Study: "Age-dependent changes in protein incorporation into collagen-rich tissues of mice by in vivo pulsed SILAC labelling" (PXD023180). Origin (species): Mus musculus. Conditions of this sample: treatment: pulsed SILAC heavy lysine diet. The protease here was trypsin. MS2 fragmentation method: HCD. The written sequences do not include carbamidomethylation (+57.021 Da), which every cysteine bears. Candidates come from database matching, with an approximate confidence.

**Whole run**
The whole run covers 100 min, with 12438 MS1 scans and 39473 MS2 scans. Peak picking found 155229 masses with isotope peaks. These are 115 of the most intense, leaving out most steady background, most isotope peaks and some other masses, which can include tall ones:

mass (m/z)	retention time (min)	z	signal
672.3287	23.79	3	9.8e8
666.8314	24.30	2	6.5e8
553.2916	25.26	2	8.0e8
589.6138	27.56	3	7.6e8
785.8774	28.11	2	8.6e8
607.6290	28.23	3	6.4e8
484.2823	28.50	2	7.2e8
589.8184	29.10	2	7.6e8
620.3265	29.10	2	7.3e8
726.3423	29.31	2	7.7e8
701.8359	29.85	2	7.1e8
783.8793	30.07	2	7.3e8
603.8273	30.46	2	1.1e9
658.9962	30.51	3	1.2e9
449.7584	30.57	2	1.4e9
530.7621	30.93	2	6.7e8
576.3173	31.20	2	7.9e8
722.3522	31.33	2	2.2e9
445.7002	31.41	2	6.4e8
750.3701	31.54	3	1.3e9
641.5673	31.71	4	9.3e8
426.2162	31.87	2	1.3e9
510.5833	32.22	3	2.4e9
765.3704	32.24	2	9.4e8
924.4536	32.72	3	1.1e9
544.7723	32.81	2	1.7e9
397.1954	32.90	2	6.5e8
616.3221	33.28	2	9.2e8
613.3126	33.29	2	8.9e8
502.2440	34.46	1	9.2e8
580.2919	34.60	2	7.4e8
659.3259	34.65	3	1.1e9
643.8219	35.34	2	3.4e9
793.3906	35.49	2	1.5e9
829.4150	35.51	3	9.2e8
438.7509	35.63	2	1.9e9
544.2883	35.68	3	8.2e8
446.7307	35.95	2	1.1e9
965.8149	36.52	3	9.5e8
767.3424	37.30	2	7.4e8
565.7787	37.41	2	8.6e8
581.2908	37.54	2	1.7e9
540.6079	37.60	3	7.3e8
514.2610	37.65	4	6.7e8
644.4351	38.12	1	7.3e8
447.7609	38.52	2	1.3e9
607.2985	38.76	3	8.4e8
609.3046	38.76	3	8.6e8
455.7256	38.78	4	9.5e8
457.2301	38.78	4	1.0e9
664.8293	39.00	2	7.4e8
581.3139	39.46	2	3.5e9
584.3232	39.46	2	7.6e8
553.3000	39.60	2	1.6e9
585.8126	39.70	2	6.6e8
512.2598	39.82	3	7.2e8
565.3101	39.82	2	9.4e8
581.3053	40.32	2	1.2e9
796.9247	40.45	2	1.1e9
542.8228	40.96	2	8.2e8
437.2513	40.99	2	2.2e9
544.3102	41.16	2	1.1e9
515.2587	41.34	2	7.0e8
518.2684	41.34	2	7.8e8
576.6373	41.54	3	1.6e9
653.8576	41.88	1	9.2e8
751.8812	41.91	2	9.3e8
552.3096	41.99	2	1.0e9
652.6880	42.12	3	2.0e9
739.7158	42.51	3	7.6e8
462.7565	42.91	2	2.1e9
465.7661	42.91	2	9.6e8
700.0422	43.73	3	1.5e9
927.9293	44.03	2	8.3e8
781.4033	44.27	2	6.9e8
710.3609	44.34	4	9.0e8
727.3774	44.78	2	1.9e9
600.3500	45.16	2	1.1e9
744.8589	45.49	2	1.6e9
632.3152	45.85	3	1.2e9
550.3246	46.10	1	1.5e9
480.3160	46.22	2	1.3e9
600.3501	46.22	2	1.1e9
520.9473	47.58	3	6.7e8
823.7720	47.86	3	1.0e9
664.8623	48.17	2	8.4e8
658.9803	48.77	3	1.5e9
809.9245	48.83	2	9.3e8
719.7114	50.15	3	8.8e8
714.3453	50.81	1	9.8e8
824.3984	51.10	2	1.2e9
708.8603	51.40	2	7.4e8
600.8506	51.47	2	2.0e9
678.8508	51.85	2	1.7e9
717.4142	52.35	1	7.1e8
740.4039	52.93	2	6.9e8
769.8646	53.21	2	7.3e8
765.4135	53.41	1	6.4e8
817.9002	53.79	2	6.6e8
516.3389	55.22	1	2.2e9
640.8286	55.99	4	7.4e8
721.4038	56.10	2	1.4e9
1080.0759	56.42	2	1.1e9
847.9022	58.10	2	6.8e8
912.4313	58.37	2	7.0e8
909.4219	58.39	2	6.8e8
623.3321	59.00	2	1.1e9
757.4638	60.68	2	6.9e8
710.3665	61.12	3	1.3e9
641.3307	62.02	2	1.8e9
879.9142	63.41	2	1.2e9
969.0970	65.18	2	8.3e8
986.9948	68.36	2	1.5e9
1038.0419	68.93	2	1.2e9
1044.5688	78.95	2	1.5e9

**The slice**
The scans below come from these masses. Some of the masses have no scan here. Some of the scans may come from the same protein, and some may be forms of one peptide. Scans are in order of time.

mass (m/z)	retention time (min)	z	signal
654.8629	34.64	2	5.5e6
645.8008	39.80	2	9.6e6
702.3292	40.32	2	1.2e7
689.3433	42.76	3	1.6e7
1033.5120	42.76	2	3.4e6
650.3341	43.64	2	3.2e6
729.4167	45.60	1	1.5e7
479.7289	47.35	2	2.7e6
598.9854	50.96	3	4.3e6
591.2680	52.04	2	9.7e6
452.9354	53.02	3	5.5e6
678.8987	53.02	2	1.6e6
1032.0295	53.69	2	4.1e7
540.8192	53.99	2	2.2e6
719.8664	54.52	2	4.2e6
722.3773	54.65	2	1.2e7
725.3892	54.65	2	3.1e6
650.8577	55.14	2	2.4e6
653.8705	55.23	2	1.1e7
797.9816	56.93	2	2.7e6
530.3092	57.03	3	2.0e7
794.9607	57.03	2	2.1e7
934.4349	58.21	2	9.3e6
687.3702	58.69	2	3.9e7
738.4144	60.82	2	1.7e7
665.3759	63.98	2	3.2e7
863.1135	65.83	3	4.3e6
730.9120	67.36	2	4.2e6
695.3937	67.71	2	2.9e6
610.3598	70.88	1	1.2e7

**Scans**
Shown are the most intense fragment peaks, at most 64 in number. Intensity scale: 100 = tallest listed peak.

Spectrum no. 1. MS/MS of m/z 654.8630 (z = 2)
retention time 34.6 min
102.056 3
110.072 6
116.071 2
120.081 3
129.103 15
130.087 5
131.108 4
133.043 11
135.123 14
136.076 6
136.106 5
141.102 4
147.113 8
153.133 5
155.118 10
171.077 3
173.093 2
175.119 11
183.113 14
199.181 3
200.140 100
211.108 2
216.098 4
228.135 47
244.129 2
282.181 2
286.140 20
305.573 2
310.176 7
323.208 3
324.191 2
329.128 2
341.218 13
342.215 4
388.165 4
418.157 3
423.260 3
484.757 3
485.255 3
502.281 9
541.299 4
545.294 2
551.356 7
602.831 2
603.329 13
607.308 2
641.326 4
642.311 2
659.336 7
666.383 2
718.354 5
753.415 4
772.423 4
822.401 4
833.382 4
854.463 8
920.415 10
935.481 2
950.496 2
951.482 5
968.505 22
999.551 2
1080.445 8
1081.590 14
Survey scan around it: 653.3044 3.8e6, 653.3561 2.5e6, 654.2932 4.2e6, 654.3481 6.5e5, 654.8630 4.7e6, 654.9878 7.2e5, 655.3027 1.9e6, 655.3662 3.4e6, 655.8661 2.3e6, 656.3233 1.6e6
Fragment assignments: [(147.11, "y_1+ +K"), (310.18, "y_2+ +Y"), (423.26, "y_3+ +L"), (551.36, "y_4+ +K"), (666.38, "y_5+ +D"), (753.42, "y_6+ +S"), (854.46, "y_7+ +T"), (968.51, "y_8+ +N"), (484.76, "y_8++"), (1081.59, "y_9+ +I"), (541.30, "y_9++"), (228.14, "b_2+ +NL"), (341.22, "b_3+ +I"), (999.55, "b_9+"), (129.10, "y_1-H2O+"), (130.09, "y_1-NH3+"), (950.50, "y_8-H2O+"), (951.48, "y_8-NH3+"), (211.11, "b_2-NH3+"), (323.21, "b_3-H2O+"), (324.19, "b_3-NH3+"), (200.14, "a_2+"), (216.10, "internal NT"), (244.13, "internal DK"), (418.16, "internal NTSD"), (136.08, "Imm-Y"), (485.26, "y_8++ M+1")]
Putative IDs:
#1 NLINTSDKLYK [almost certain]
From: Nebulin (Neb, A0A571BF58)

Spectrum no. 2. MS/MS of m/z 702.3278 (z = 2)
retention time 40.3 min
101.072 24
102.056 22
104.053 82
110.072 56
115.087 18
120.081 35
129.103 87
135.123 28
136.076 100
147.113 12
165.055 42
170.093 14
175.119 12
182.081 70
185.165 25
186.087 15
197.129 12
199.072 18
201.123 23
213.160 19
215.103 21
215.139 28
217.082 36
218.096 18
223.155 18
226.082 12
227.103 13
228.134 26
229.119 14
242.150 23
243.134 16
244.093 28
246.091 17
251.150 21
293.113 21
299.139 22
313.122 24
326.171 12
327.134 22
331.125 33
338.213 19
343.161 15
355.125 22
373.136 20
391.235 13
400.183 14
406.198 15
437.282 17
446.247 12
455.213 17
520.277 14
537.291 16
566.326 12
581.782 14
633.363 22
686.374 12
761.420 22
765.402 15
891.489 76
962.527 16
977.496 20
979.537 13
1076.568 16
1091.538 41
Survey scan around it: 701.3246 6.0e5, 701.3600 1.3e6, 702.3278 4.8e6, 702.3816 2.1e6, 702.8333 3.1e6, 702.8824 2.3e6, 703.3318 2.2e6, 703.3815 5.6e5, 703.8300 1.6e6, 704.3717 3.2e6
Fragment assignments: [(182.08, "y_1+ +Y"), (313.12, "y_2+ +M"), (391.24, "b_3+ +KVY"), (520.28, "b_4+ +E"), (633.36, "b_5+ +L"), (761.42, "b_6+ +Q"), (977.50, "b_8+ +SE"), (1091.54, "b_9+ +N"), (331.13, "internal SEN"), (406.20, "internal YEL"), (101.07, "Imm-Q"), (102.06, "Imm-E"), (104.05, "Imm-M"), (136.08, "Imm-Y")]
Putative IDs:
#1 KVYELQSENMY [almost certain]
From: Nebulin (Neb, A0A571BF58)

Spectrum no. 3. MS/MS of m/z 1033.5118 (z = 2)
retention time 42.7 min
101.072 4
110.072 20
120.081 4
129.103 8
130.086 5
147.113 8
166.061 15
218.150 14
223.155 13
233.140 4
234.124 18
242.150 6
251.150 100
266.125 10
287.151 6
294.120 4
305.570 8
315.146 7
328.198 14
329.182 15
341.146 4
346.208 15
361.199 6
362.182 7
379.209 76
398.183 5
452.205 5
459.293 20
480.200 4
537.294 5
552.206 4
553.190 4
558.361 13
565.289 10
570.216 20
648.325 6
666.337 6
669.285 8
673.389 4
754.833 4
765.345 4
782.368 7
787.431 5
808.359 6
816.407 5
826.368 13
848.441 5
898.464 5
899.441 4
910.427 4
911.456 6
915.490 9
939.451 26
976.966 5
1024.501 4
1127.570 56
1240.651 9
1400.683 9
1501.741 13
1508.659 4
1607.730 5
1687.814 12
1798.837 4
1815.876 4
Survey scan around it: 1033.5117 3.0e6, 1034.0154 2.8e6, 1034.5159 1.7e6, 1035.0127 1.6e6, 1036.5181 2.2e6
Fragment assignments: [(147.11, "y_1+ +K"), (218.15, "y_2+ +A"), (346.21, "y_3+ +Q"), (459.29, "y_4+ +I"), (558.36, "y_5+ +V"), (673.39, "y_6+ +D"), (787.43, "y_7+ +N"), (915.49, "y_8+ +Q"), (1127.57, "y_10+ +PD"), (1240.65, "y_11+ +L"), (1400.68, "y_12+ +C"), (1501.74, "y_13+ +T"), (1687.81, "y_14+ +W"), (1815.88, "y_15+ +Q"), (976.97, "y_16++ +H"), (251.15, "b_2+ +LH"), (379.21, "b_3+ +Q"), (565.29, "b_4+ +W"), (666.34, "b_5+ +T"), (826.37, "b_6+ +C"), (939.45, "b_7+ +L"), (1508.66, "b_12+"), (754.83, "b_12++"), (1607.73, "b_13+ +V"), (129.10, "y_1-H2O+"), (130.09, "y_1-NH3+"), (328.20, "y_3-H2O+"), (329.18, "y_3-NH3+"), (898.46, "y_8-NH3+"), (1798.84, "y_15-NH3+"), (899.44, "y_15-H2O++"), (233.14, "b_2-H2O+"), (361.20, "b_3-H2O+"), (362.18, "b_3-NH3+"), (648.33, "b_5-H2O+"), (808.36, "b_6-H2O+"), (223.16, "a_2+"), (537.29, "a_4+"), (911.46, "a_7+"), (1024.50, "parent-H2O++"), (242.15, "internal IQ"), (266.13, "internal HQ"), (287.15, "internal QW-CO"), (315.15, "internal QW"), (341.15, "internal PDQ"), (452.21, "internal HQW"), (570.22, "internal PDQND"), (669.29, "internal PDQNDV"), (101.07, "Imm-Q"), (110.07, "Imm-H")]
Putative IDs:
#1 LHQWTCLPDQNDVIQAK [almost certain]
From: Nebulin (Neb, A0A571BF58)

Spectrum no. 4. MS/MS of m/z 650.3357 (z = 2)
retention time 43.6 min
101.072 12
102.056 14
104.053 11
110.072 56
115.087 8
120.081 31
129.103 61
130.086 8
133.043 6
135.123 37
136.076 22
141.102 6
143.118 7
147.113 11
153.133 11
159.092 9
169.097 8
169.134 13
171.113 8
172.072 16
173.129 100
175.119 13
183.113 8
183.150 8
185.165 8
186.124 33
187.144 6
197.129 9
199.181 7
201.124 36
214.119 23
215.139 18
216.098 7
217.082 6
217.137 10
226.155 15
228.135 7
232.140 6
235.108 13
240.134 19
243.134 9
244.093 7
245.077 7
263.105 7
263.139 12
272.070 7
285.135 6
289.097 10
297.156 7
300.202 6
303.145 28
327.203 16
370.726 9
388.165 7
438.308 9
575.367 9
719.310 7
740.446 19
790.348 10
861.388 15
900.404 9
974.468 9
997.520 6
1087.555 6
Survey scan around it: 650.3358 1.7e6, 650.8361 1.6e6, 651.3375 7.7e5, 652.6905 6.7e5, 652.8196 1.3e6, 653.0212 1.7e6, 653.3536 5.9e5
Fragment assignments: none
Putative IDs: no peptide assigned

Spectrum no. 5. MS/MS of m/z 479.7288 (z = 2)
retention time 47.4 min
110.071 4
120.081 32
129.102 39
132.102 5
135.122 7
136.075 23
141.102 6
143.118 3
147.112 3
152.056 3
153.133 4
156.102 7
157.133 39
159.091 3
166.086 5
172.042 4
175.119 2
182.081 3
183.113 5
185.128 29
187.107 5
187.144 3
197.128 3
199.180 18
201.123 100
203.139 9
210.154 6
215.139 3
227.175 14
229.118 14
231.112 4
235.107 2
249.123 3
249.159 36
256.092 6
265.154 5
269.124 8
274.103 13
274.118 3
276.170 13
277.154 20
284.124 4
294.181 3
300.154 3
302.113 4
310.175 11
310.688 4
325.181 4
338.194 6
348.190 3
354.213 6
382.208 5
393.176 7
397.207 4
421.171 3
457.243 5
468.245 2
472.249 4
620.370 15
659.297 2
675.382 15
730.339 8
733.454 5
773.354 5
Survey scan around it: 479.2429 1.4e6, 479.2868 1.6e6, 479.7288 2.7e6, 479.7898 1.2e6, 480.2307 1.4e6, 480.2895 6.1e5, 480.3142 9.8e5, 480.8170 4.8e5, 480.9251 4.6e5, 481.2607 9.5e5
Fragment assignments: [(182.08, "y_1+ +Y"), (310.18, "y_2+ +K"), (457.24, "y_3+ +F"), (659.30, "y_5+ +SD"), (730.34, "y_6+ +A"), (229.12, "b_2+ +DI"), (300.15, "b_3+ +A"), (201.12, "a_2+"), (256.09, "internal ASD-H2O"), (274.10, "internal ASD"), (421.17, "internal ASDF"), (120.08, "Imm-F"), (136.08, "Imm-Y")]
Putative IDs:
#1 DIASDFKY [about even]
From: Nebulin (Neb, A0A571BF58), if the peptide is right

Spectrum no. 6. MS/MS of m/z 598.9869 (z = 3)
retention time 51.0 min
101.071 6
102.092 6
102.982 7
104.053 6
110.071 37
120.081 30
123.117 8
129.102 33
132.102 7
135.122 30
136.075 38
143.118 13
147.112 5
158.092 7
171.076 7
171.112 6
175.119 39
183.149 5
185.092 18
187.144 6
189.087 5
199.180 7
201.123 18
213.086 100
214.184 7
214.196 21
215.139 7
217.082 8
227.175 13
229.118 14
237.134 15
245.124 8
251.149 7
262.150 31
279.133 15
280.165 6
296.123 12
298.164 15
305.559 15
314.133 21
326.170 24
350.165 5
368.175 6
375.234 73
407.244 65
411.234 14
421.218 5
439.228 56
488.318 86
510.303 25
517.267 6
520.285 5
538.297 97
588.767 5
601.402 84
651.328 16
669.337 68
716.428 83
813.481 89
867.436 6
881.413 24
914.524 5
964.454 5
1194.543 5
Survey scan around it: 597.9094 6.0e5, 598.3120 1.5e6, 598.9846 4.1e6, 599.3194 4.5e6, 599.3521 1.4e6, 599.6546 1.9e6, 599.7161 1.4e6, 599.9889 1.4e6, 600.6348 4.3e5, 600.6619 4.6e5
Fragment assignments: [(175.12, "y_1+ +R"), (262.15, "y_2+ +S"), (375.23, "y_3+ +L"), (488.32, "y_4+ +L"), (601.40, "y_5+ +I"), (716.43, "y_6+ +D"), (813.48, "y_7+ +P"), (407.24, "y_7++"), (914.52, "y_8+ +T"), (189.09, "b_2+ +TS"), (439.23, "b_4+ +IH"), (538.30, "b_5+ +V"), (669.34, "b_6+ +M"), (881.41, "b_8+ +PD"), (1194.54, "b_11+ +TPD"), (158.09, "y_1-NH3+"), (245.12, "y_2-NH3+"), (171.08, "b_2-H2O+"), (421.22, "b_4-H2O+"), (520.29, "b_5-H2O+"), (651.33, "b_6-H2O+"), (326.17, "b_6-H2O++"), (964.45, "b_9-H2O+"), (588.77, "b_11-H2O++"), (411.23, "a_4+"), (510.30, "a_5+"), (185.09, "internal PD-CO"), (199.18, "internal IL-CO"), (201.12, "internal SI"), (213.09, "internal PD"), (217.08, "internal DT"), (227.18, "internal IL"), (229.12, "internal DI"), (237.13, "internal HV"), (251.15, "internal IH"), (296.12, "internal PDT-H2O"), (314.13, "internal PDT"), (368.18, "internal HVM"), (104.05, "Imm-M"), (110.07, "Imm-H")]
Putative IDs:
#1 TSIHVMPDTPDILLSR [almost certain]
From: Nebulin (Neb, A0A571BF58)

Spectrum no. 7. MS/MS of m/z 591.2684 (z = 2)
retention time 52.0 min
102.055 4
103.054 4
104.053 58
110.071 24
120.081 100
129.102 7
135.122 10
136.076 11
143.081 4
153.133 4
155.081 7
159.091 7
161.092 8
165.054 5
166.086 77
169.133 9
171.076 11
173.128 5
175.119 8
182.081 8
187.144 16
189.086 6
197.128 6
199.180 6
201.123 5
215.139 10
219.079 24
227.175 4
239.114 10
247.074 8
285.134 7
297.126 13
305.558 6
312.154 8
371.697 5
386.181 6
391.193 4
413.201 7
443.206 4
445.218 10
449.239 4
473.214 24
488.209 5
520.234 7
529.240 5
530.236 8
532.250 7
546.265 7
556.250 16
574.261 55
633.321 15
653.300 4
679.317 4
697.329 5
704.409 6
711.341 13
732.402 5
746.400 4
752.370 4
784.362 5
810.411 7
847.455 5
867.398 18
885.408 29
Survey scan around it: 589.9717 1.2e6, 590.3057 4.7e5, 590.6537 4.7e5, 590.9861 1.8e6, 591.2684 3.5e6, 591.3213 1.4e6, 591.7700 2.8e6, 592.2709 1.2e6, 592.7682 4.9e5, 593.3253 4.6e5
Fragment assignments: [(166.09, "y_1+ +F"), (297.13, "y_2+ +M"), (189.09, "b_2+ +TS"), (473.21, "b_4+ +FH"), (574.26, "b_5+ +T"), (885.41, "b_8+ +PVD"), (443.21, "b_8++"), (171.08, "b_2-H2O+"), (556.25, "b_5-H2O+"), (653.30, "b_6-H2O+"), (752.37, "b_7-H2O+"), (867.40, "b_8-H2O+"), (161.09, "a_2+"), (445.22, "a_4+"), (546.27, "a_5+"), (169.13, "internal PV-CO"), (197.13, "internal PV"), (219.08, "internal DM-CO"), (239.11, "internal HT"), (247.07, "internal DM"), (285.13, "internal FH"), (312.15, "internal PVD"), (386.18, "internal FHT"), (413.20, "internal TPVD"), (104.05, "Imm-M"), (110.07, "Imm-H"), (120.08, "Imm-F")]
Putative IDs:
#1 TSFHTPVDMF [almost certain]
From: Nebulin (Neb, A0A571BF58)

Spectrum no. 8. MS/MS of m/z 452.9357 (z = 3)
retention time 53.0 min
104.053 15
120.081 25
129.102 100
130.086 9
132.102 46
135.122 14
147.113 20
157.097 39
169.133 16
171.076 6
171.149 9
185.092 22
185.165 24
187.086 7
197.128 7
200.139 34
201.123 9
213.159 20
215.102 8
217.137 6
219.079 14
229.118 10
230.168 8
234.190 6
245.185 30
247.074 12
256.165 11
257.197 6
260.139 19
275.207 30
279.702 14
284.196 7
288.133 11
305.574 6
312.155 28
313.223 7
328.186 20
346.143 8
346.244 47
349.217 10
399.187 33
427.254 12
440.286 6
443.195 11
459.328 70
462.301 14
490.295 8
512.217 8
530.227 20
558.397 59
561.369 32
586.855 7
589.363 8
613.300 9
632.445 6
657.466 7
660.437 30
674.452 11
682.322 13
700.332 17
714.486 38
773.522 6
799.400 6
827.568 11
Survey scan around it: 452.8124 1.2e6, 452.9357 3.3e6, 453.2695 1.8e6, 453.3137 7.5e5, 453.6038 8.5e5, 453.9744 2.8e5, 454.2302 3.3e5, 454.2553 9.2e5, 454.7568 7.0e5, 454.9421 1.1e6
Fragment assignments: [(147.11, "y_1+ +K"), (275.21, "y_2+ +K"), (346.24, "y_3+ +A"), (459.33, "y_4+ +L"), (230.17, "y_4++"), (558.40, "y_5+ +V"), (279.70, "y_5++"), (657.47, "y_6+ +V"), (714.49, "y_7+ +G"), (827.57, "y_8+ +L"), (586.86, "y_11++ +VDM"), (185.09, "b_2+ +SP"), (399.19, "b_4+ +VD"), (530.23, "b_5+ +M"), (700.33, "b_7+ +LG"), (799.40, "b_8+ +V"), (129.10, "y_1-H2O+"), (130.09, "y_1-NH3+"), (257.20, "y_2-H2O+"), (512.22, "b_5-H2O+"), (682.32, "b_7-H2O+"), (157.10, "a_2+"), (256.17, "a_3+"), (169.13, "internal PV-CO"), (185.17, "internal VL-CO"), (197.13, "internal PV"), (200.14, "internal AK"), (213.16, "internal VL"), (215.10, "internal VD"), (219.08, "internal DM-CO"), (247.07, "internal DM"), (284.20, "internal VLA"), (312.16, "internal PVD"), (313.22, "internal LAK"), (346.14, "internal VDM"), (443.20, "internal PVDM"), (613.30, "internal PVDMLG"), (104.05, "Imm-M")]
Putative IDs:
#1 SPVDMLGVVLAKK [almost certain]
From: Nebulin (Neb, A0A571BF58)

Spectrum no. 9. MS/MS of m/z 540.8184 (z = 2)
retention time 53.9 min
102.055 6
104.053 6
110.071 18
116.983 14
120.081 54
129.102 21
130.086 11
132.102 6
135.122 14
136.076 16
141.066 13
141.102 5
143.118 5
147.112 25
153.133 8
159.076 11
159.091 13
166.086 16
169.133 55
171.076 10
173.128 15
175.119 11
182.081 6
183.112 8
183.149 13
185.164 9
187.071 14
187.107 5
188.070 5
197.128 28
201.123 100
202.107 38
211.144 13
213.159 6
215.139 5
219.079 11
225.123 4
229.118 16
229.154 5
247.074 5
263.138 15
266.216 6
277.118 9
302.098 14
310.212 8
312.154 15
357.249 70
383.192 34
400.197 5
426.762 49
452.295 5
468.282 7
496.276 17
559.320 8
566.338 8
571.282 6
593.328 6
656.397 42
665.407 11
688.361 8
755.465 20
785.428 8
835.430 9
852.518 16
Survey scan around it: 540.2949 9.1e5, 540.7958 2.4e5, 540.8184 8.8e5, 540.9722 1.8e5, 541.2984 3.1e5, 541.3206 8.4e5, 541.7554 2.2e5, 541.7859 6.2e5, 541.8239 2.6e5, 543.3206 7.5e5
Fragment assignments: [(147.11, "y_1+ +K"), (357.25, "y_3+ +PI"), (656.40, "y_6+ +DAI"), (755.47, "y_7+ +V"), (852.52, "y_8+ +P"), (426.76, "y_8++"), (229.12, "b_2+ +DL"), (129.10, "y_1-H2O+"), (130.09, "y_1-NH3+"), (201.12, "a_2+"), (310.21, "internal LPV"), (312.15, "internal PVD"), (383.19, "internal PVDA"), (496.28, "internal PVDAI"), (593.33, "internal PVDAIP")]
Putative IDs:
#1 DLPVDAIPIK [almost certain]
From: Nebulin (Neb, A0A571BF58)

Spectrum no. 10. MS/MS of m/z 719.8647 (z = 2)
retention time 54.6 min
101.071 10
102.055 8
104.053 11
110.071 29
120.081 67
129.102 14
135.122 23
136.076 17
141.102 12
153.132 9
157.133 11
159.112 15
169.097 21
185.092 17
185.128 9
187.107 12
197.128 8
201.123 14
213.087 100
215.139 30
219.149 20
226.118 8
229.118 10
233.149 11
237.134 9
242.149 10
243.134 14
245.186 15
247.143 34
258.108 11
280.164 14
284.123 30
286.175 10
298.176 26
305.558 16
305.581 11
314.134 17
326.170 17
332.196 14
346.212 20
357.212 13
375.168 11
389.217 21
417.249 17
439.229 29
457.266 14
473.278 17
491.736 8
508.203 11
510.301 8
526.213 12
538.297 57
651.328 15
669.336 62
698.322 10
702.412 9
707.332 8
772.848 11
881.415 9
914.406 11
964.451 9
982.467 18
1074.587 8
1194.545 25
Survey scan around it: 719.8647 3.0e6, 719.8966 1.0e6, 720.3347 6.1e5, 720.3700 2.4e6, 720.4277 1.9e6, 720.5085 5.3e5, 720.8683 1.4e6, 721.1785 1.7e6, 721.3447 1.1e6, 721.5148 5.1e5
Relative to scan 6, the neutral mass is about 356.22 Da lighter. Recurring here: scan 6's b_4+, b_5+, b_6+, b_8+ and b_11+. Shifted by that mass: scan 6's y_7+ to 457.27 (y_4+ here).
Fragment assignments: [(245.19, "y_2+ +IL"), (457.27, "y_4+ +PD"), (439.23, "b_4+"), (538.30, "b_5+ +V"), (669.34, "b_6+ +M"), (881.42, "b_8+ +PD"), (982.47, "b_9+ +T"), (491.74, "b_9++"), (1194.55, "b_11+ +PD"), (651.33, "b_6-H2O+"), (326.17, "b_6-H2O++"), (964.45, "b_9-H2O+"), (510.30, "a_5+"), (314.13, "internal PDT"), (526.21, "internal PDTPD"), (104.05, "Imm-M"), (110.07, "Imm-H")]
Putative IDs:
#1 TSIHVMPDTPDIL [almost certain]
From: Nebulin (Neb, A0A571BF58)

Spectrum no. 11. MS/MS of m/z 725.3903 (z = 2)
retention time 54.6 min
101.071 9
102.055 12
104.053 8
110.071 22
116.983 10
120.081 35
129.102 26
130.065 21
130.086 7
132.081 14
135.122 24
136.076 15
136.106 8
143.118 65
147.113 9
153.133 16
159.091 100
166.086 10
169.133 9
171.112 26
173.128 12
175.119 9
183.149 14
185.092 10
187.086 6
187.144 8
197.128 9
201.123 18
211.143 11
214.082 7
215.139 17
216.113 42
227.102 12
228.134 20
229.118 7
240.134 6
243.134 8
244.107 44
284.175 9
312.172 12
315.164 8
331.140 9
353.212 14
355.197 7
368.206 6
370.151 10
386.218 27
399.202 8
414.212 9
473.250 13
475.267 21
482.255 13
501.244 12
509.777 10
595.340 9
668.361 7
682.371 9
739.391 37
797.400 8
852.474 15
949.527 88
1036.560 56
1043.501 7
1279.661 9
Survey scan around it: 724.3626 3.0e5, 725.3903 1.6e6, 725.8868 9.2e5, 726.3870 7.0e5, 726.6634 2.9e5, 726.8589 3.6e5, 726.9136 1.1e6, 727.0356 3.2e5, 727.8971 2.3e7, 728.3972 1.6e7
Fragment assignments: [(153.13, "y_1+ +K(+6)"), (353.21, "y_3+ +AE"), (482.26, "y_4+ +E"), (595.34, "y_5+ +L"), (682.37, "y_6+ +S"), (739.39, "y_7+ +G"), (852.47, "y_8+ +L"), (949.53, "y_9+ +P"), (475.27, "y_9++"), (1036.56, "y_10+ +S"), (1279.66, "y_12+ +GW"), (171.11, "b_2+ +GI"), (228.13, "b_3+ +G"), (414.21, "b_4+ +W"), (501.24, "b_5+ +S"), (135.12, "y_1-H2O+"), (136.11, "y_1-NH3+"), (509.78, "y_10-H2O++"), (143.12, "a_2+"), (386.22, "a_4+"), (473.25, "a_5+"), (173.13, "internal SL-CO"), (183.15, "internal PL-CO"), (185.09, "internal SP"), (201.12, "internal SL"), (211.14, "internal PL"), (215.14, "internal LE-CO"), (216.11, "internal GW-CO"), (243.13, "internal LE"), (244.11, "internal GW"), (331.14, "internal GWS"), (355.20, "internal SPLG"), (102.06, "Imm-E"), (159.09, "Imm-W")]
Putative IDs:
#1 GIGWSPLGSLEAEK(+6) [almost certain]
From: Nebulin (Neb, A0A571BF58)

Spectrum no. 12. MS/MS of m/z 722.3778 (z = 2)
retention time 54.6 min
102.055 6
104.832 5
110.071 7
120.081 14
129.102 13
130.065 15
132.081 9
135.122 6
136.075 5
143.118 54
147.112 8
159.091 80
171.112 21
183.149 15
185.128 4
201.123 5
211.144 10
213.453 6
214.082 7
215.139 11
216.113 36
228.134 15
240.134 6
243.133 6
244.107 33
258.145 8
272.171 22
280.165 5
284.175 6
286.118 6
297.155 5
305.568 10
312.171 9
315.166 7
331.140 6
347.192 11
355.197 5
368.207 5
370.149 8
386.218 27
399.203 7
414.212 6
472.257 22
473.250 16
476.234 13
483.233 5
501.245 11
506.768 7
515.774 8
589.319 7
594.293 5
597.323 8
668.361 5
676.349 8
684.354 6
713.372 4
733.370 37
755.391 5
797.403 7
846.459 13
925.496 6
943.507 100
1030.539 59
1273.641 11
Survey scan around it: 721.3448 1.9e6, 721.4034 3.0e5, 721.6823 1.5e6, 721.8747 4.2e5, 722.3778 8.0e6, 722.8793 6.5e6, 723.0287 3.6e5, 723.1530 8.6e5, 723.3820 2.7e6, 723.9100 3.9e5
Against scan 11, the neutral mass is about 6.03 Da lighter. Recurring here: scan 11's b_2+, b_3+, b_4+ and b_5+. Moved by the same mass: scan 11's y_1+ to 147.11, y_3+ to 347.19, y_4+ to 476.23, y_5+ to 589.32, y_6+ to 676.35.
Fragment assignments: [(147.11, "y_1+ +K"), (347.19, "y_3+ +AE"), (476.23, "y_4+ +E"), (589.32, "y_5+ +L"), (676.35, "y_6+ +S"), (733.37, "y_7+ +G"), (846.46, "y_8+ +L"), (943.51, "y_9+ +P"), (472.26, "y_9++"), (1030.54, "y_10+ +S"), (515.77, "y_10++"), (1273.64, "y_12+ +GW"), (171.11, "b_2+ +GI"), (228.13, "b_3+ +G"), (414.21, "b_4+ +W"), (501.25, "b_5+ +S"), (129.10, "y_1-H2O+"), (258.15, "y_2-H2O+"), (925.50, "y_9-H2O+"), (506.77, "y_10-H2O++"), (483.23, "b_5-H2O+"), (143.12, "a_2+"), (386.22, "a_4+"), (473.25, "a_5+"), (713.37, "parent-H2O++"), (183.15, "internal PL-CO"), (201.12, "internal SL"), (211.14, "internal PL"), (215.14, "internal LE-CO"), (216.11, "internal GW-CO"), (243.13, "internal LE"), (244.11, "internal GW"), (331.14, "internal GWS"), (355.20, "internal SPLG"), (597.32, "internal PLGSLE"), (102.06, "Imm-E"), (159.09, "Imm-W")]
Putative IDs:
#1 GIGWSPLGSLEAEK [almost certain]
From: Nebulin (Neb, A0A571BF58)

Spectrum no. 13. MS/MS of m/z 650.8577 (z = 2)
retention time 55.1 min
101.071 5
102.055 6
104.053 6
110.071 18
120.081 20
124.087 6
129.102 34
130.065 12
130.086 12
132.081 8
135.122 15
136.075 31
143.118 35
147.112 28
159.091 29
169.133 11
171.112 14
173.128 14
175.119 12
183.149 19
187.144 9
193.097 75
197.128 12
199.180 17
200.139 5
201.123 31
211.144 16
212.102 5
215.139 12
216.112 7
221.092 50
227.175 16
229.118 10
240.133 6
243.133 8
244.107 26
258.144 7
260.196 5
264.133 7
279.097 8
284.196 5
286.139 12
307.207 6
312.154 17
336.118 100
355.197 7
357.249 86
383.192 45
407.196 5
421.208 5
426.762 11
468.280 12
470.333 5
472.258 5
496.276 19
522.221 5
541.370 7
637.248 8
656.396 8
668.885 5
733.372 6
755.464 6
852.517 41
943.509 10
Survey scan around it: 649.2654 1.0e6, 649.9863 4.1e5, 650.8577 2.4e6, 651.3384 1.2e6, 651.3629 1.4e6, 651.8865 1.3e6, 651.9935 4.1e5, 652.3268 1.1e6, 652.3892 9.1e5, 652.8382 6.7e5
Relative to scan 9, the neutral mass is about 220.08 Da heavier. Recurring here: scan 9's y_1+, y_3+, y_6+, y_7+, y_8+ and y_8++.
Fragment assignments: [(147.11, "y_1+ +K"), (260.20, "y_2+ +I"), (357.25, "y_3+ +P"), (470.33, "y_4+ +I"), (541.37, "y_5+ +A"), (656.40, "y_6+ +D"), (755.46, "y_7+ +V"), (852.52, "y_8+ +P"), (426.76, "y_8++"), (221.09, "b_2+ +GY"), (336.12, "b_3+ +D"), (129.10, "y_1-H2O+"), (130.09, "y_1-NH3+"), (193.10, "a_2+"), (169.13, "internal PV-CO"), (183.15, "internal LP-CO"), (197.13, "internal PV"), (201.12, "internal DL-CO"), (211.14, "internal LP"), (229.12, "internal DL"), (279.10, "internal YD"), (286.14, "internal VDA"), (312.15, "internal PVD"), (383.19, "internal PVDA"), (496.28, "internal PVDAI"), (136.08, "Imm-Y")]
Putative IDs:
#1 GYDLPVDAIPIK [almost certain]
From: Nebulin (Neb, A0A571BF58)

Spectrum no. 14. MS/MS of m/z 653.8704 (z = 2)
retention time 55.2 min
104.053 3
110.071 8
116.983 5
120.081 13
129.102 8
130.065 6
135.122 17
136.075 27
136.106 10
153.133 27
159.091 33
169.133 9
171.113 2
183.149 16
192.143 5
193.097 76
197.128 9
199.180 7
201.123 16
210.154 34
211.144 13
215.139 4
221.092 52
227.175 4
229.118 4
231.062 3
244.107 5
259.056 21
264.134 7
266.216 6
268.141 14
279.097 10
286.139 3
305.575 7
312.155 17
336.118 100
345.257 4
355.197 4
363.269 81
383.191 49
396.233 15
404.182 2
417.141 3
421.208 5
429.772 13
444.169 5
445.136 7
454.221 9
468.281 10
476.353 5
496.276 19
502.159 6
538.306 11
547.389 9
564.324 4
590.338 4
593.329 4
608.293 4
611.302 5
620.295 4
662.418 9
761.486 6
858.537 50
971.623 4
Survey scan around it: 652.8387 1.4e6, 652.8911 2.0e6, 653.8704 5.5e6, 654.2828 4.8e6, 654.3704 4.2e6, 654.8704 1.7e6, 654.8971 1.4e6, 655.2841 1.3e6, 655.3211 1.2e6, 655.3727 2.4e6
Relative to scan 13, the neutral mass is about 6.03 Da heavier. Recurring here: scan 13's b_2+ and b_3+. Shifted by that mass: that scan's y_1+ to 153.13, y_2+ to 266.22, y_3+ to 363.27, y_4+ to 476.35, y_5+ to 547.39.
Fragment assignments: [(153.13, "y_1+ +K(+6)"), (266.22, "y_2+ +I"), (363.27, "y_3+ +P"), (476.35, "y_4+ +I"), (547.39, "y_5+ +A"), (662.42, "y_6+ +D"), (761.49, "y_7+ +V"), (858.54, "y_8+ +P"), (429.77, "y_8++"), (971.62, "y_9+ +L"), (221.09, "b_2+ +GY"), (336.12, "b_3+ +D"), (135.12, "y_1-H2O+"), (136.11, "y_1-NH3+"), (345.26, "y_3-H2O+"), (193.10, "a_2+"), (169.13, "internal PV-CO"), (183.15, "internal LP-CO"), (197.13, "internal PV"), (201.12, "internal DL-CO"), (211.14, "internal LP"), (229.12, "internal DL"), (279.10, "internal YD"), (286.14, "internal VDA"), (312.16, "internal PVD"), (383.19, "internal PVDA"), (496.28, "internal PVDAI"), (593.33, "internal PVDAIP"), (136.08, "Imm-Y")]
Putative IDs:
#1 GYDLPVDAIPIK(+6) [almost certain]
From: Nebulin (Neb, A0A571BF58)

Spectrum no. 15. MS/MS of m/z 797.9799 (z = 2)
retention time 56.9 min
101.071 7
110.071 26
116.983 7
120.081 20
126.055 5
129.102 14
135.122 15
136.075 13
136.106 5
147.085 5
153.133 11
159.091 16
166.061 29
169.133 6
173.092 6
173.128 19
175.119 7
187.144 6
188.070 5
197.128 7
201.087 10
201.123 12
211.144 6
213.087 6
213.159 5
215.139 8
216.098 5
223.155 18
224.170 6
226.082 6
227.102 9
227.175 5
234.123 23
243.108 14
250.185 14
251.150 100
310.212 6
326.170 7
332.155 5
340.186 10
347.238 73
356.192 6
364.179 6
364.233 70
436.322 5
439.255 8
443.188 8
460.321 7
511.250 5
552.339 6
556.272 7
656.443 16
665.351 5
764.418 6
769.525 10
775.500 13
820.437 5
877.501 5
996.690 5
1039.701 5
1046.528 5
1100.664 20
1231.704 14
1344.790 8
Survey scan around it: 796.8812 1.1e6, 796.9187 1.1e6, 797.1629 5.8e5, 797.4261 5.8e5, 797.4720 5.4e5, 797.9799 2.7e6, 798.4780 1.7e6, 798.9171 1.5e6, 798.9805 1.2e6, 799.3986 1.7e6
Fragment assignments: [(153.13, "y_1+ +K(+6)"), (224.17, "y_2+ +A"), (436.32, "y_4+ +VL"), (775.50, "y_7+ +PEI"), (1100.66, "y_10+ +PDI"), (1231.70, "y_11+ +M"), (1344.79, "y_12+ +I"), (251.15, "b_2+ +IH"), (364.23, "b_3+ +I"), (820.44, "b_7+"), (1046.53, "b_9+ +PE"), (135.12, "y_1-H2O+"), (136.11, "y_1-NH3+"), (223.16, "a_2+"), (326.17, "internal PDI"), (340.19, "internal IPE"), (439.26, "internal PEIV"), (552.34, "internal PEIVL"), (665.35, "internal PDIPEI"), (110.07, "Imm-H")]
Putative IDs:
#1 IHIMPDIPEIVLAK(+6) [highly likely]
From: Nebulin (Neb, A0A571BF58)

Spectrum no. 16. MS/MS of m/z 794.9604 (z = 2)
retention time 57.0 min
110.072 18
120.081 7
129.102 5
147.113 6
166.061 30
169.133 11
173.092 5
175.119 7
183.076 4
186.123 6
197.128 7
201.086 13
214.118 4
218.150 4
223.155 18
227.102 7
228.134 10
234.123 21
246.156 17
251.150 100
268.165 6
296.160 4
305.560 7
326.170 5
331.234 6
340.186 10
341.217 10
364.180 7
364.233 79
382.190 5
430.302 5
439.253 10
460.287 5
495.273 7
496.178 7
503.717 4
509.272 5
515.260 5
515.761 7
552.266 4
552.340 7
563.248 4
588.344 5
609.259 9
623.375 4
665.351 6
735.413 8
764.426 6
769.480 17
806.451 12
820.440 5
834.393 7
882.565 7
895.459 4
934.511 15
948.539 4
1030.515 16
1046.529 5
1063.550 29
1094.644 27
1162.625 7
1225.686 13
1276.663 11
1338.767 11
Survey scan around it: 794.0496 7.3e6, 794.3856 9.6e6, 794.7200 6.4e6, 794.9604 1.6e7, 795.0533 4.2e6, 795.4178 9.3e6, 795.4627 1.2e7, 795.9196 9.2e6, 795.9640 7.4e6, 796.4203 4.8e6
Compared with scan 15, the neutral mass is about 6.04 Da lighter. Recurring here: that scan's b_2+, b_3+, b_7+ and b_9+. Moved by the same mass: scan 15's y_7+ to 769.48, y_10+ to 1094.64, y_11+ to 1225.69, y_12+ to 1338.77.
Fragment assignments: [(147.11, "y_1+ +K"), (218.15, "y_2+ +A"), (331.23, "y_3+ +L"), (430.30, "y_4+ +V"), (769.48, "y_7+ +PEI"), (882.57, "y_8+ +I"), (1094.64, "y_10+ +PD"), (1225.69, "y_11+ +M"), (1338.77, "y_12+ +I"), (251.15, "b_2+ +IH"), (364.23, "b_3+ +I"), (495.27, "b_4+ +M"), (820.44, "b_7+ +PDI"), (1046.53, "b_9+ +PE"), (129.10, "y_1-H2O+"), (223.16, "a_2+"), (227.10, "internal PE"), (326.17, "internal PDI"), (340.19, "internal IPE"), (382.19, "internal HIM"), (439.25, "internal PEIV"), (552.27, "internal PDIPE"), (552.34, "internal PEIVL"), (623.38, "internal PEIVLA"), (665.35, "internal PDIPEI"), (110.07, "Imm-H")]
Putative IDs:
#1 IHIMPDIPEIVLAK [almost certain]
From: Nebulin (Neb, A0A571BF58)

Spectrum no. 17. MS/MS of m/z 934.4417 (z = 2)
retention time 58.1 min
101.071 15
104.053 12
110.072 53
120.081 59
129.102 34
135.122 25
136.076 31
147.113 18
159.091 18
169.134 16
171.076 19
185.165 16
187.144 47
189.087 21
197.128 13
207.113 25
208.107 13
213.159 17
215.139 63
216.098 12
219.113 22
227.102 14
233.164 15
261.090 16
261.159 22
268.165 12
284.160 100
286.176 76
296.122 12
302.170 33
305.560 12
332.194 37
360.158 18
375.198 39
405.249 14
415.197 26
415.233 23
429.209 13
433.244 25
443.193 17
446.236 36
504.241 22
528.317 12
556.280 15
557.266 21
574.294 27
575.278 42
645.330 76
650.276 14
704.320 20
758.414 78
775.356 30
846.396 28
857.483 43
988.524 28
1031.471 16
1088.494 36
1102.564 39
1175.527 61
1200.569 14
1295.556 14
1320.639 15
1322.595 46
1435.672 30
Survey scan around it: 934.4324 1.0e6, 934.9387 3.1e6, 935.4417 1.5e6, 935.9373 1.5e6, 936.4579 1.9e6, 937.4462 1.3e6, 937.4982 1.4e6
Fragment assignments: [(147.11, "y_1+ +K"), (332.19, "y_3+ +NA"), (446.24, "y_4+ +N"), (574.29, "y_5+ +Q"), (645.33, "y_6+ +A"), (758.41, "y_7+ +L"), (857.48, "y_8+ +V"), (988.52, "y_9+ +M"), (1102.56, "y_10+ +N"), (1320.64, "y_12+ +SM"), (1435.67, "y_13+ +D"), (189.09, "b_2+ +ST"), (302.17, "b_3+ +L"), (129.10, "y_1-H2O+"), (429.21, "y_4-NH3+"), (557.27, "y_5-NH3+"), (171.08, "b_2-H2O+"), (284.16, "b_3-H2O+"), (415.20, "b_4-H2O+"), (360.16, "internal LMD"), (101.07, "Imm-Q"), (104.05, "Imm-M")]
Putative IDs:
#1 STLMDSMNMVLAQNNAK [almost certain]
From: Nebulin (Neb, A0A571BF58)

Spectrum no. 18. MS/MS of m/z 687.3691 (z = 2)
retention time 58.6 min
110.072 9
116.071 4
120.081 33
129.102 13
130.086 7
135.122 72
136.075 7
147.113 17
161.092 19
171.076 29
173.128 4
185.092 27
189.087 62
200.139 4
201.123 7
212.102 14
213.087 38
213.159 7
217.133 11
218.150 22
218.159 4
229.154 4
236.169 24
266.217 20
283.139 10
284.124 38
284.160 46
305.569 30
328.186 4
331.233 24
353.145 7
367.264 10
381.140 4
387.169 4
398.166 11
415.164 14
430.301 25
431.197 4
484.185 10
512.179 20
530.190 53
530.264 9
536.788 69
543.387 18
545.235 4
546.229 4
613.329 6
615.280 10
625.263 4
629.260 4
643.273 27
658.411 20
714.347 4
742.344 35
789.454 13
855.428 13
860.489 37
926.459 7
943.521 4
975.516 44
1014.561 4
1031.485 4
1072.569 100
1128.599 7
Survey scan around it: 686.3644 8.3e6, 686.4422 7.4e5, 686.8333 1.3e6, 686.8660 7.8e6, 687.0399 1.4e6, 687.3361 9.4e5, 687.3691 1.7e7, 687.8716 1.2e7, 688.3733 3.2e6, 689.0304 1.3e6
Fragment assignments: [(147.11, "y_1+ +K"), (218.15, "y_2+ +A"), (331.23, "y_3+ +L"), (430.30, "y_4+ +V"), (543.39, "y_5+ +I"), (658.41, "y_6+ +D"), (789.45, "y_7+ +M"), (860.49, "y_8+ +A"), (975.52, "y_9+ +D"), (1072.57, "y_10+ +P"), (536.79, "y_10++"), (189.09, "b_2+ +TS"), (129.10, "y_1-H2O+"), (130.09, "y_1-NH3+"), (200.14, "y_2-H2O+"), (201.12, "y_2-NH3+"), (171.08, "b_2-H2O+"), (284.16, "b_3-H2O+"), (161.09, "a_2+"), (185.09, "internal PD-CO"), (213.09, "internal PD"), (213.16, "internal IV"), (284.12, "internal PDA"), (328.19, "internal DIV"), (415.16, "internal PDAM"), (431.20, "internal AMDI"), (530.19, "internal PDAMD"), (643.27, "internal PDAMDI")]
Putative IDs:
#1 TSIPDAMDIVLAK [almost certain]
From: Nebulin (Neb, A0A571BF58)

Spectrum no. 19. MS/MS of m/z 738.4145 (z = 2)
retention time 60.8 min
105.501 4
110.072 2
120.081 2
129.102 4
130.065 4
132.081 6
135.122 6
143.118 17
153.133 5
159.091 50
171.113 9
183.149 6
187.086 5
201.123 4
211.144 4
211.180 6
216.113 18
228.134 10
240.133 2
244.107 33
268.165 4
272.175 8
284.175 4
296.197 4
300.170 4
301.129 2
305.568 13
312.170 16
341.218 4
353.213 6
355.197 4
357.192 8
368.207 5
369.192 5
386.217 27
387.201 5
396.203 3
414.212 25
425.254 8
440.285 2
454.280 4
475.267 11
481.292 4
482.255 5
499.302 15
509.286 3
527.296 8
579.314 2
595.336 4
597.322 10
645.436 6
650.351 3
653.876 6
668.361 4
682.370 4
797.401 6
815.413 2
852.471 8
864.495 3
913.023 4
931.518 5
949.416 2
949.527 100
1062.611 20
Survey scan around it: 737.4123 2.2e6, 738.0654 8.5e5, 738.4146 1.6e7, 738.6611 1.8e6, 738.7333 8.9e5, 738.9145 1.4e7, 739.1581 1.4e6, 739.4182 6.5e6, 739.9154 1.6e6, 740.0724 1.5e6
Fragment assignments: [(153.13, "y_1+ +K(+6)"), (353.21, "y_3+ +AE"), (482.26, "y_4+ +E"), (595.34, "y_5+ +L"), (682.37, "y_6+ +S"), (852.47, "y_8+ +LG"), (949.53, "y_9+ +P"), (475.27, "y_9++"), (1062.61, "y_10+ +L"), (171.11, "b_2+ +GI"), (228.13, "b_3+ +G"), (414.21, "b_4+ +W"), (527.30, "b_5+ +L"), (135.12, "y_1-H2O+"), (931.52, "y_9-H2O+"), (396.20, "b_4-H2O+"), (509.29, "b_5-H2O+"), (143.12, "a_2+"), (386.22, "a_4+"), (499.30, "a_5+"), (183.15, "internal LP-CO"), (201.12, "internal SL"), (211.14, "internal LP"), (216.11, "internal GW-CO"), (244.11, "internal GW"), (268.17, "internal PLG"), (272.18, "internal WL-CO"), (300.17, "internal WL"), (355.20, "internal PLGS"), (357.19, "internal IGW"), (597.32, "internal PLGSLE"), (159.09, "Imm-W")]
Putative IDs:
#1 GIGWLPLGSLEAEK(+6) [almost certain]
From: Nebulin (Neb, A0A571BF58)

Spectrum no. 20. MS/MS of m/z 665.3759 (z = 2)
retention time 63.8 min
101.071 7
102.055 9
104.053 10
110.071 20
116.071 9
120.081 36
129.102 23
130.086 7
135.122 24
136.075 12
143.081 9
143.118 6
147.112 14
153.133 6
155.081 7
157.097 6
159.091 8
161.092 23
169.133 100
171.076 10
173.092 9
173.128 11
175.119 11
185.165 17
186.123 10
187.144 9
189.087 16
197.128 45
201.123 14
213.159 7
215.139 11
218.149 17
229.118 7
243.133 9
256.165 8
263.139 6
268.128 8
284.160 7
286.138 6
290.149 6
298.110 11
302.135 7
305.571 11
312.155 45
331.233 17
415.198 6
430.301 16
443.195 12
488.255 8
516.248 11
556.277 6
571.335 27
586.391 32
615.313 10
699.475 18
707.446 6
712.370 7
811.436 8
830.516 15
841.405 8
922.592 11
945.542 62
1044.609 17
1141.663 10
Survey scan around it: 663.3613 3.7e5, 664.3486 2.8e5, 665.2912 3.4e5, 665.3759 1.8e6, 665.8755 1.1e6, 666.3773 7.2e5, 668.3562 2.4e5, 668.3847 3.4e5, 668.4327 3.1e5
Fragment assignments: [(147.11, "y_1+ +K"), (218.15, "y_2+ +A"), (331.23, "y_3+ +L"), (430.30, "y_4+ +V"), (586.39, "y_6+ +GV"), (699.48, "y_7+ +L"), (830.52, "y_8+ +M"), (945.54, "y_9+ +D"), (1044.61, "y_10+ +V"), (1141.66, "y_11+ +P"), (571.34, "y_11++"), (189.09, "b_2+ +TS"), (286.14, "b_3+ +P"), (129.10, "y_1-H2O+"), (130.09, "y_1-NH3+"), (201.12, "y_2-NH3+"), (171.08, "b_2-H2O+"), (268.13, "b_3-H2O+"), (161.09, "a_2+"), (256.17, "internal GVV"), (284.16, "internal SPV"), (312.16, "internal PVD"), (443.20, "internal PVDM"), (556.28, "internal PVDML"), (104.05, "Imm-M")]
Putative IDs:
#1 TSPVDMLGVVLAK [almost certain]
From: Nebulin (Neb, A0A571BF58)

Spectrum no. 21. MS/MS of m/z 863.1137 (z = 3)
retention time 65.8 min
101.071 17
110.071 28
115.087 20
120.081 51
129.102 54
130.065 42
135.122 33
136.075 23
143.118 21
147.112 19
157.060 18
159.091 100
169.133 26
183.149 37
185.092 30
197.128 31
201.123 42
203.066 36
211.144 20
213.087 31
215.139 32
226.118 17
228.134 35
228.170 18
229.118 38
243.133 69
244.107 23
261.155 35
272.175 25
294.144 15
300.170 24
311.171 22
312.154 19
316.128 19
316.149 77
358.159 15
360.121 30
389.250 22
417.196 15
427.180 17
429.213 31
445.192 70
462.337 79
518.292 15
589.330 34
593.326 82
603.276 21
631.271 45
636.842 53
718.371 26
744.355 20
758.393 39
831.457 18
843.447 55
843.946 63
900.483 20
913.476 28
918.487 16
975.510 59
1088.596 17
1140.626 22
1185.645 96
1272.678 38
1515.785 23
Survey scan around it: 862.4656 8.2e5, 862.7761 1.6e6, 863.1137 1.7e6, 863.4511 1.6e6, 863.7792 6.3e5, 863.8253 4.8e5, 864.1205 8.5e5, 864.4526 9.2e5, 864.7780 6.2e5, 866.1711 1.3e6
Fragment assignments: [(147.11, "y_1+ +K"), (261.16, "y_2+ +N"), (389.25, "y_3+ +K"), (518.29, "y_4+ +E"), (589.33, "y_5+ +A"), (718.37, "y_6+ +E"), (831.46, "y_7+ +L"), (918.49, "y_8+ +S"), (975.51, "y_9+ +G"), (1088.60, "y_10+ +L"), (1185.65, "y_11+ +P"), (593.33, "y_11++"), (1272.68, "y_12+ +S"), (636.84, "y_12++"), (1515.79, "y_14+ +GW"), (758.39, "y_14++"), (843.45, "y_16++ +GI"), (203.07, "b_2+ +SD"), (316.15, "b_3+ +L"), (445.19, "b_4+ +E"), (631.27, "b_5+ +W"), (744.36, "b_6+ +L"), (129.10, "y_1-H2O+"), (900.48, "y_8-H2O+"), (427.18, "b_4-H2O+"), (417.20, "a_4+"), (603.28, "a_5+"), (183.15, "internal PL-CO"), (185.09, "internal SP"), (201.12, "internal SL"), (211.14, "internal PL"), (215.14, "internal LE-CO"), (228.13, "internal GIG"), (229.12, "internal DL"), (243.13, "internal LE"), (244.11, "internal GW"), (272.18, "internal WL-CO"), (300.17, "internal WL"), (316.13, "internal EW"), (358.16, "internal DLE"), (429.21, "internal LEW"), (159.09, "Imm-W"), (843.95, "y_16++ M+1")]
Putative IDs:
#1 SDLEWLRGIGWSPLGSLEAEKNK as its M+2 isotope [highly likely]
From: Nebulin (Neb, A0A571BF58)

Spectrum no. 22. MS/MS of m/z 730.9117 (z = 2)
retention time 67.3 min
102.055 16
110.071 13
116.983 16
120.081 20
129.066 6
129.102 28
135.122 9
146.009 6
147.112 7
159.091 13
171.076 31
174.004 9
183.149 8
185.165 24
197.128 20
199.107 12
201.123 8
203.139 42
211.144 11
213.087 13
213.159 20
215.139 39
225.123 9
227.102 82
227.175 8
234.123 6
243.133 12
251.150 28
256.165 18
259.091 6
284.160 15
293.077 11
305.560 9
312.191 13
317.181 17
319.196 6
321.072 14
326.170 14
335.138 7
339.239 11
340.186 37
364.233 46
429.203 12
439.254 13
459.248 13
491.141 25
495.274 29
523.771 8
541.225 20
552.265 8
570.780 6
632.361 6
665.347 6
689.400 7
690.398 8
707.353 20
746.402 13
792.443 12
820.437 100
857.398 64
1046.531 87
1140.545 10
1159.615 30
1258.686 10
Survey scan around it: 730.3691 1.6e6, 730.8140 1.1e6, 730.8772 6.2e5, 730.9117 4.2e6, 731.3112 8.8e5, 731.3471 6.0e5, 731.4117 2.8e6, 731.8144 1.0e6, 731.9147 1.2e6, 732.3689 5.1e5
Compared with scan 16, this peptide measures about 128.10 Da lighter. Recurring here: scan 16's b_2+, b_3+, b_4+, b_7+ and b_9+. Shifted by that mass: scan 16's y_3+ to 203.14 (y_2+ here).
Fragment assignments: [(203.14, "y_2+ +LA"), (251.15, "b_2+ +IH"), (364.23, "b_3+ +I"), (495.27, "b_4+ +M"), (707.35, "b_6+ +PD"), (820.44, "b_7+ +I"), (459.25, "b_8++ +P"), (1046.53, "b_9+ +E"), (523.77, "b_9++"), (1159.62, "b_10+ +I"), (1258.69, "b_11+ +V"), (792.44, "a_7+"), (326.17, "internal PDI"), (340.19, "internal IPE"), (439.25, "internal PEIV"), (552.27, "internal PDIPE"), (665.35, "internal PDIPEI"), (102.06, "Imm-E"), (110.07, "Imm-H")]
Putative IDs:
#1 IHIMPDIPEIVLA [almost certain]
From: Nebulin (Neb, A0A571BF58)

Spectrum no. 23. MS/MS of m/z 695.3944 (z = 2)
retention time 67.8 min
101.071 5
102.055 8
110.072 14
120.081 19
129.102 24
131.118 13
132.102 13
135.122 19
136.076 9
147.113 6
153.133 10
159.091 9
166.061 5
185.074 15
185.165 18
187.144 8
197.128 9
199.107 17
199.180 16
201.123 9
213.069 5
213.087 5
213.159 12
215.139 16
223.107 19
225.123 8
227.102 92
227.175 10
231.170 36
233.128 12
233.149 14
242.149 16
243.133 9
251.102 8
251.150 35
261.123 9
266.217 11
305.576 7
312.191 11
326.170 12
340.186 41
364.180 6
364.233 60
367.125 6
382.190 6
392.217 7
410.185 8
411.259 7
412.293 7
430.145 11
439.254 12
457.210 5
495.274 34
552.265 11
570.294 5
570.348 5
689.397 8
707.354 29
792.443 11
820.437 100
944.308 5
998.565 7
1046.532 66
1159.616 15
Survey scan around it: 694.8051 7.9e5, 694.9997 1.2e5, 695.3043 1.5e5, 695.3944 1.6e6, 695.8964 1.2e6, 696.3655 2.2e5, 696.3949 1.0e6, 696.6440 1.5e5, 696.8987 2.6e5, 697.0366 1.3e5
Relative to scan 22, the neutral mass is about 71.03 Da lighter. Recurring here: scan 22's b_2+, b_3+, b_4+, b_6+, b_7+, b_9+ and b_10+. Moved by the same mass: scan 22's y_2+ to 132.10 (y_1+ here).
Fragment assignments: [(132.10, "y_1+ +L"), (231.17, "y_2+ +V"), (570.35, "y_5+ +PEI"), (251.15, "b_2+ +IH"), (364.23, "b_3+ +I"), (495.27, "b_4+ +M"), (707.35, "b_6+ +PD"), (820.44, "b_7+ +I"), (1046.53, "b_9+ +PE"), (1159.62, "b_10+ +I"), (213.16, "y_2-H2O+"), (792.44, "a_7+"), (326.17, "internal PDI"), (340.19, "internal IPE"), (382.19, "internal HIM"), (439.25, "internal PEIV"), (457.21, "internal IMPD"), (552.27, "internal PDIPE"), (102.06, "Imm-E"), (110.07, "Imm-H")]
Putative IDs:
#1 IHIMPDIPEIVL [almost certain]
From: Nebulin (Neb, A0A571BF58)

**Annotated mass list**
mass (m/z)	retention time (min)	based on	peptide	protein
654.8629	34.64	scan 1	NLINTSDKLYK	Neb
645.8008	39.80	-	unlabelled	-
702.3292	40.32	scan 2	KVYELQSENMY	Neb
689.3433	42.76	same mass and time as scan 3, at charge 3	LHQWTCLPDQNDVIQAK	Neb
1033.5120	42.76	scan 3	LHQWTCLPDQNDVIQAK	Neb
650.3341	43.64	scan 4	unlabelled	-
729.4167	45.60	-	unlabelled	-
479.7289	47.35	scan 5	DIASDFKY (only a guess)	Neb, if the peptide is right
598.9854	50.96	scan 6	TSIHVMPDTPDILLSR	Neb
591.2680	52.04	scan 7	TSFHTPVDMF	Neb
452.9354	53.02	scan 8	SPVDMLGVVLAKK	Neb
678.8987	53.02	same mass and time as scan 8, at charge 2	SPVDMLGVVLAKK	Neb
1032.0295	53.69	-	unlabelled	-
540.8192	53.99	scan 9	DLPVDAIPIK	Neb
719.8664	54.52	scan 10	TSIHVMPDTPDIL	Neb
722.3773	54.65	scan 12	GIGWSPLGSLEAEK	Neb
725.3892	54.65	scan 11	GIGWSPLGSLEAEK(+6)	Neb
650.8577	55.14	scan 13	GYDLPVDAIPIK	Neb
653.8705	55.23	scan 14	GYDLPVDAIPIK(+6)	Neb
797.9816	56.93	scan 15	IHIMPDIPEIVLAK(+6)	Neb
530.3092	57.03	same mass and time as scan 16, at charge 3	IHIMPDIPEIVLAK	Neb
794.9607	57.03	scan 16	IHIMPDIPEIVLAK	Neb
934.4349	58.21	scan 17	STLMDSMNMVLAQNNAK	Neb
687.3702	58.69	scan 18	TSIPDAMDIVLAK	Neb
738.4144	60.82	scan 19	GIGWLPLGSLEAEK(+6)	Neb
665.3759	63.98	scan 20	TSPVDMLGVVLAK	Neb
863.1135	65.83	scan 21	SDLEWLRGIGWSPLGSLEAEKNK as its M+2 isotope	Neb
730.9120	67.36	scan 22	IHIMPDIPEIVLA	Neb
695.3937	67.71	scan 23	IHIMPDIPEIVL	Neb
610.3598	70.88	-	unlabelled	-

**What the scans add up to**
- Scans 1, 2, 3, 6, 7, 8, 9, 10, 11, 12, 13, 14, 15, 16, 17, 18, 19, 20, 21, 22 and 23: 18 peptides of Nebulin (Neb, A0A571BF58). These scans cover residues 1753-1768, 1862-1871, 1929-1942, 1965-1981, 1999-2012, 2353-2366, 2380-2407, 2409-2431, 2452-2464, 2501-2511 and 2521-2532 of its 7523 residues. Scan 5 may belong here too.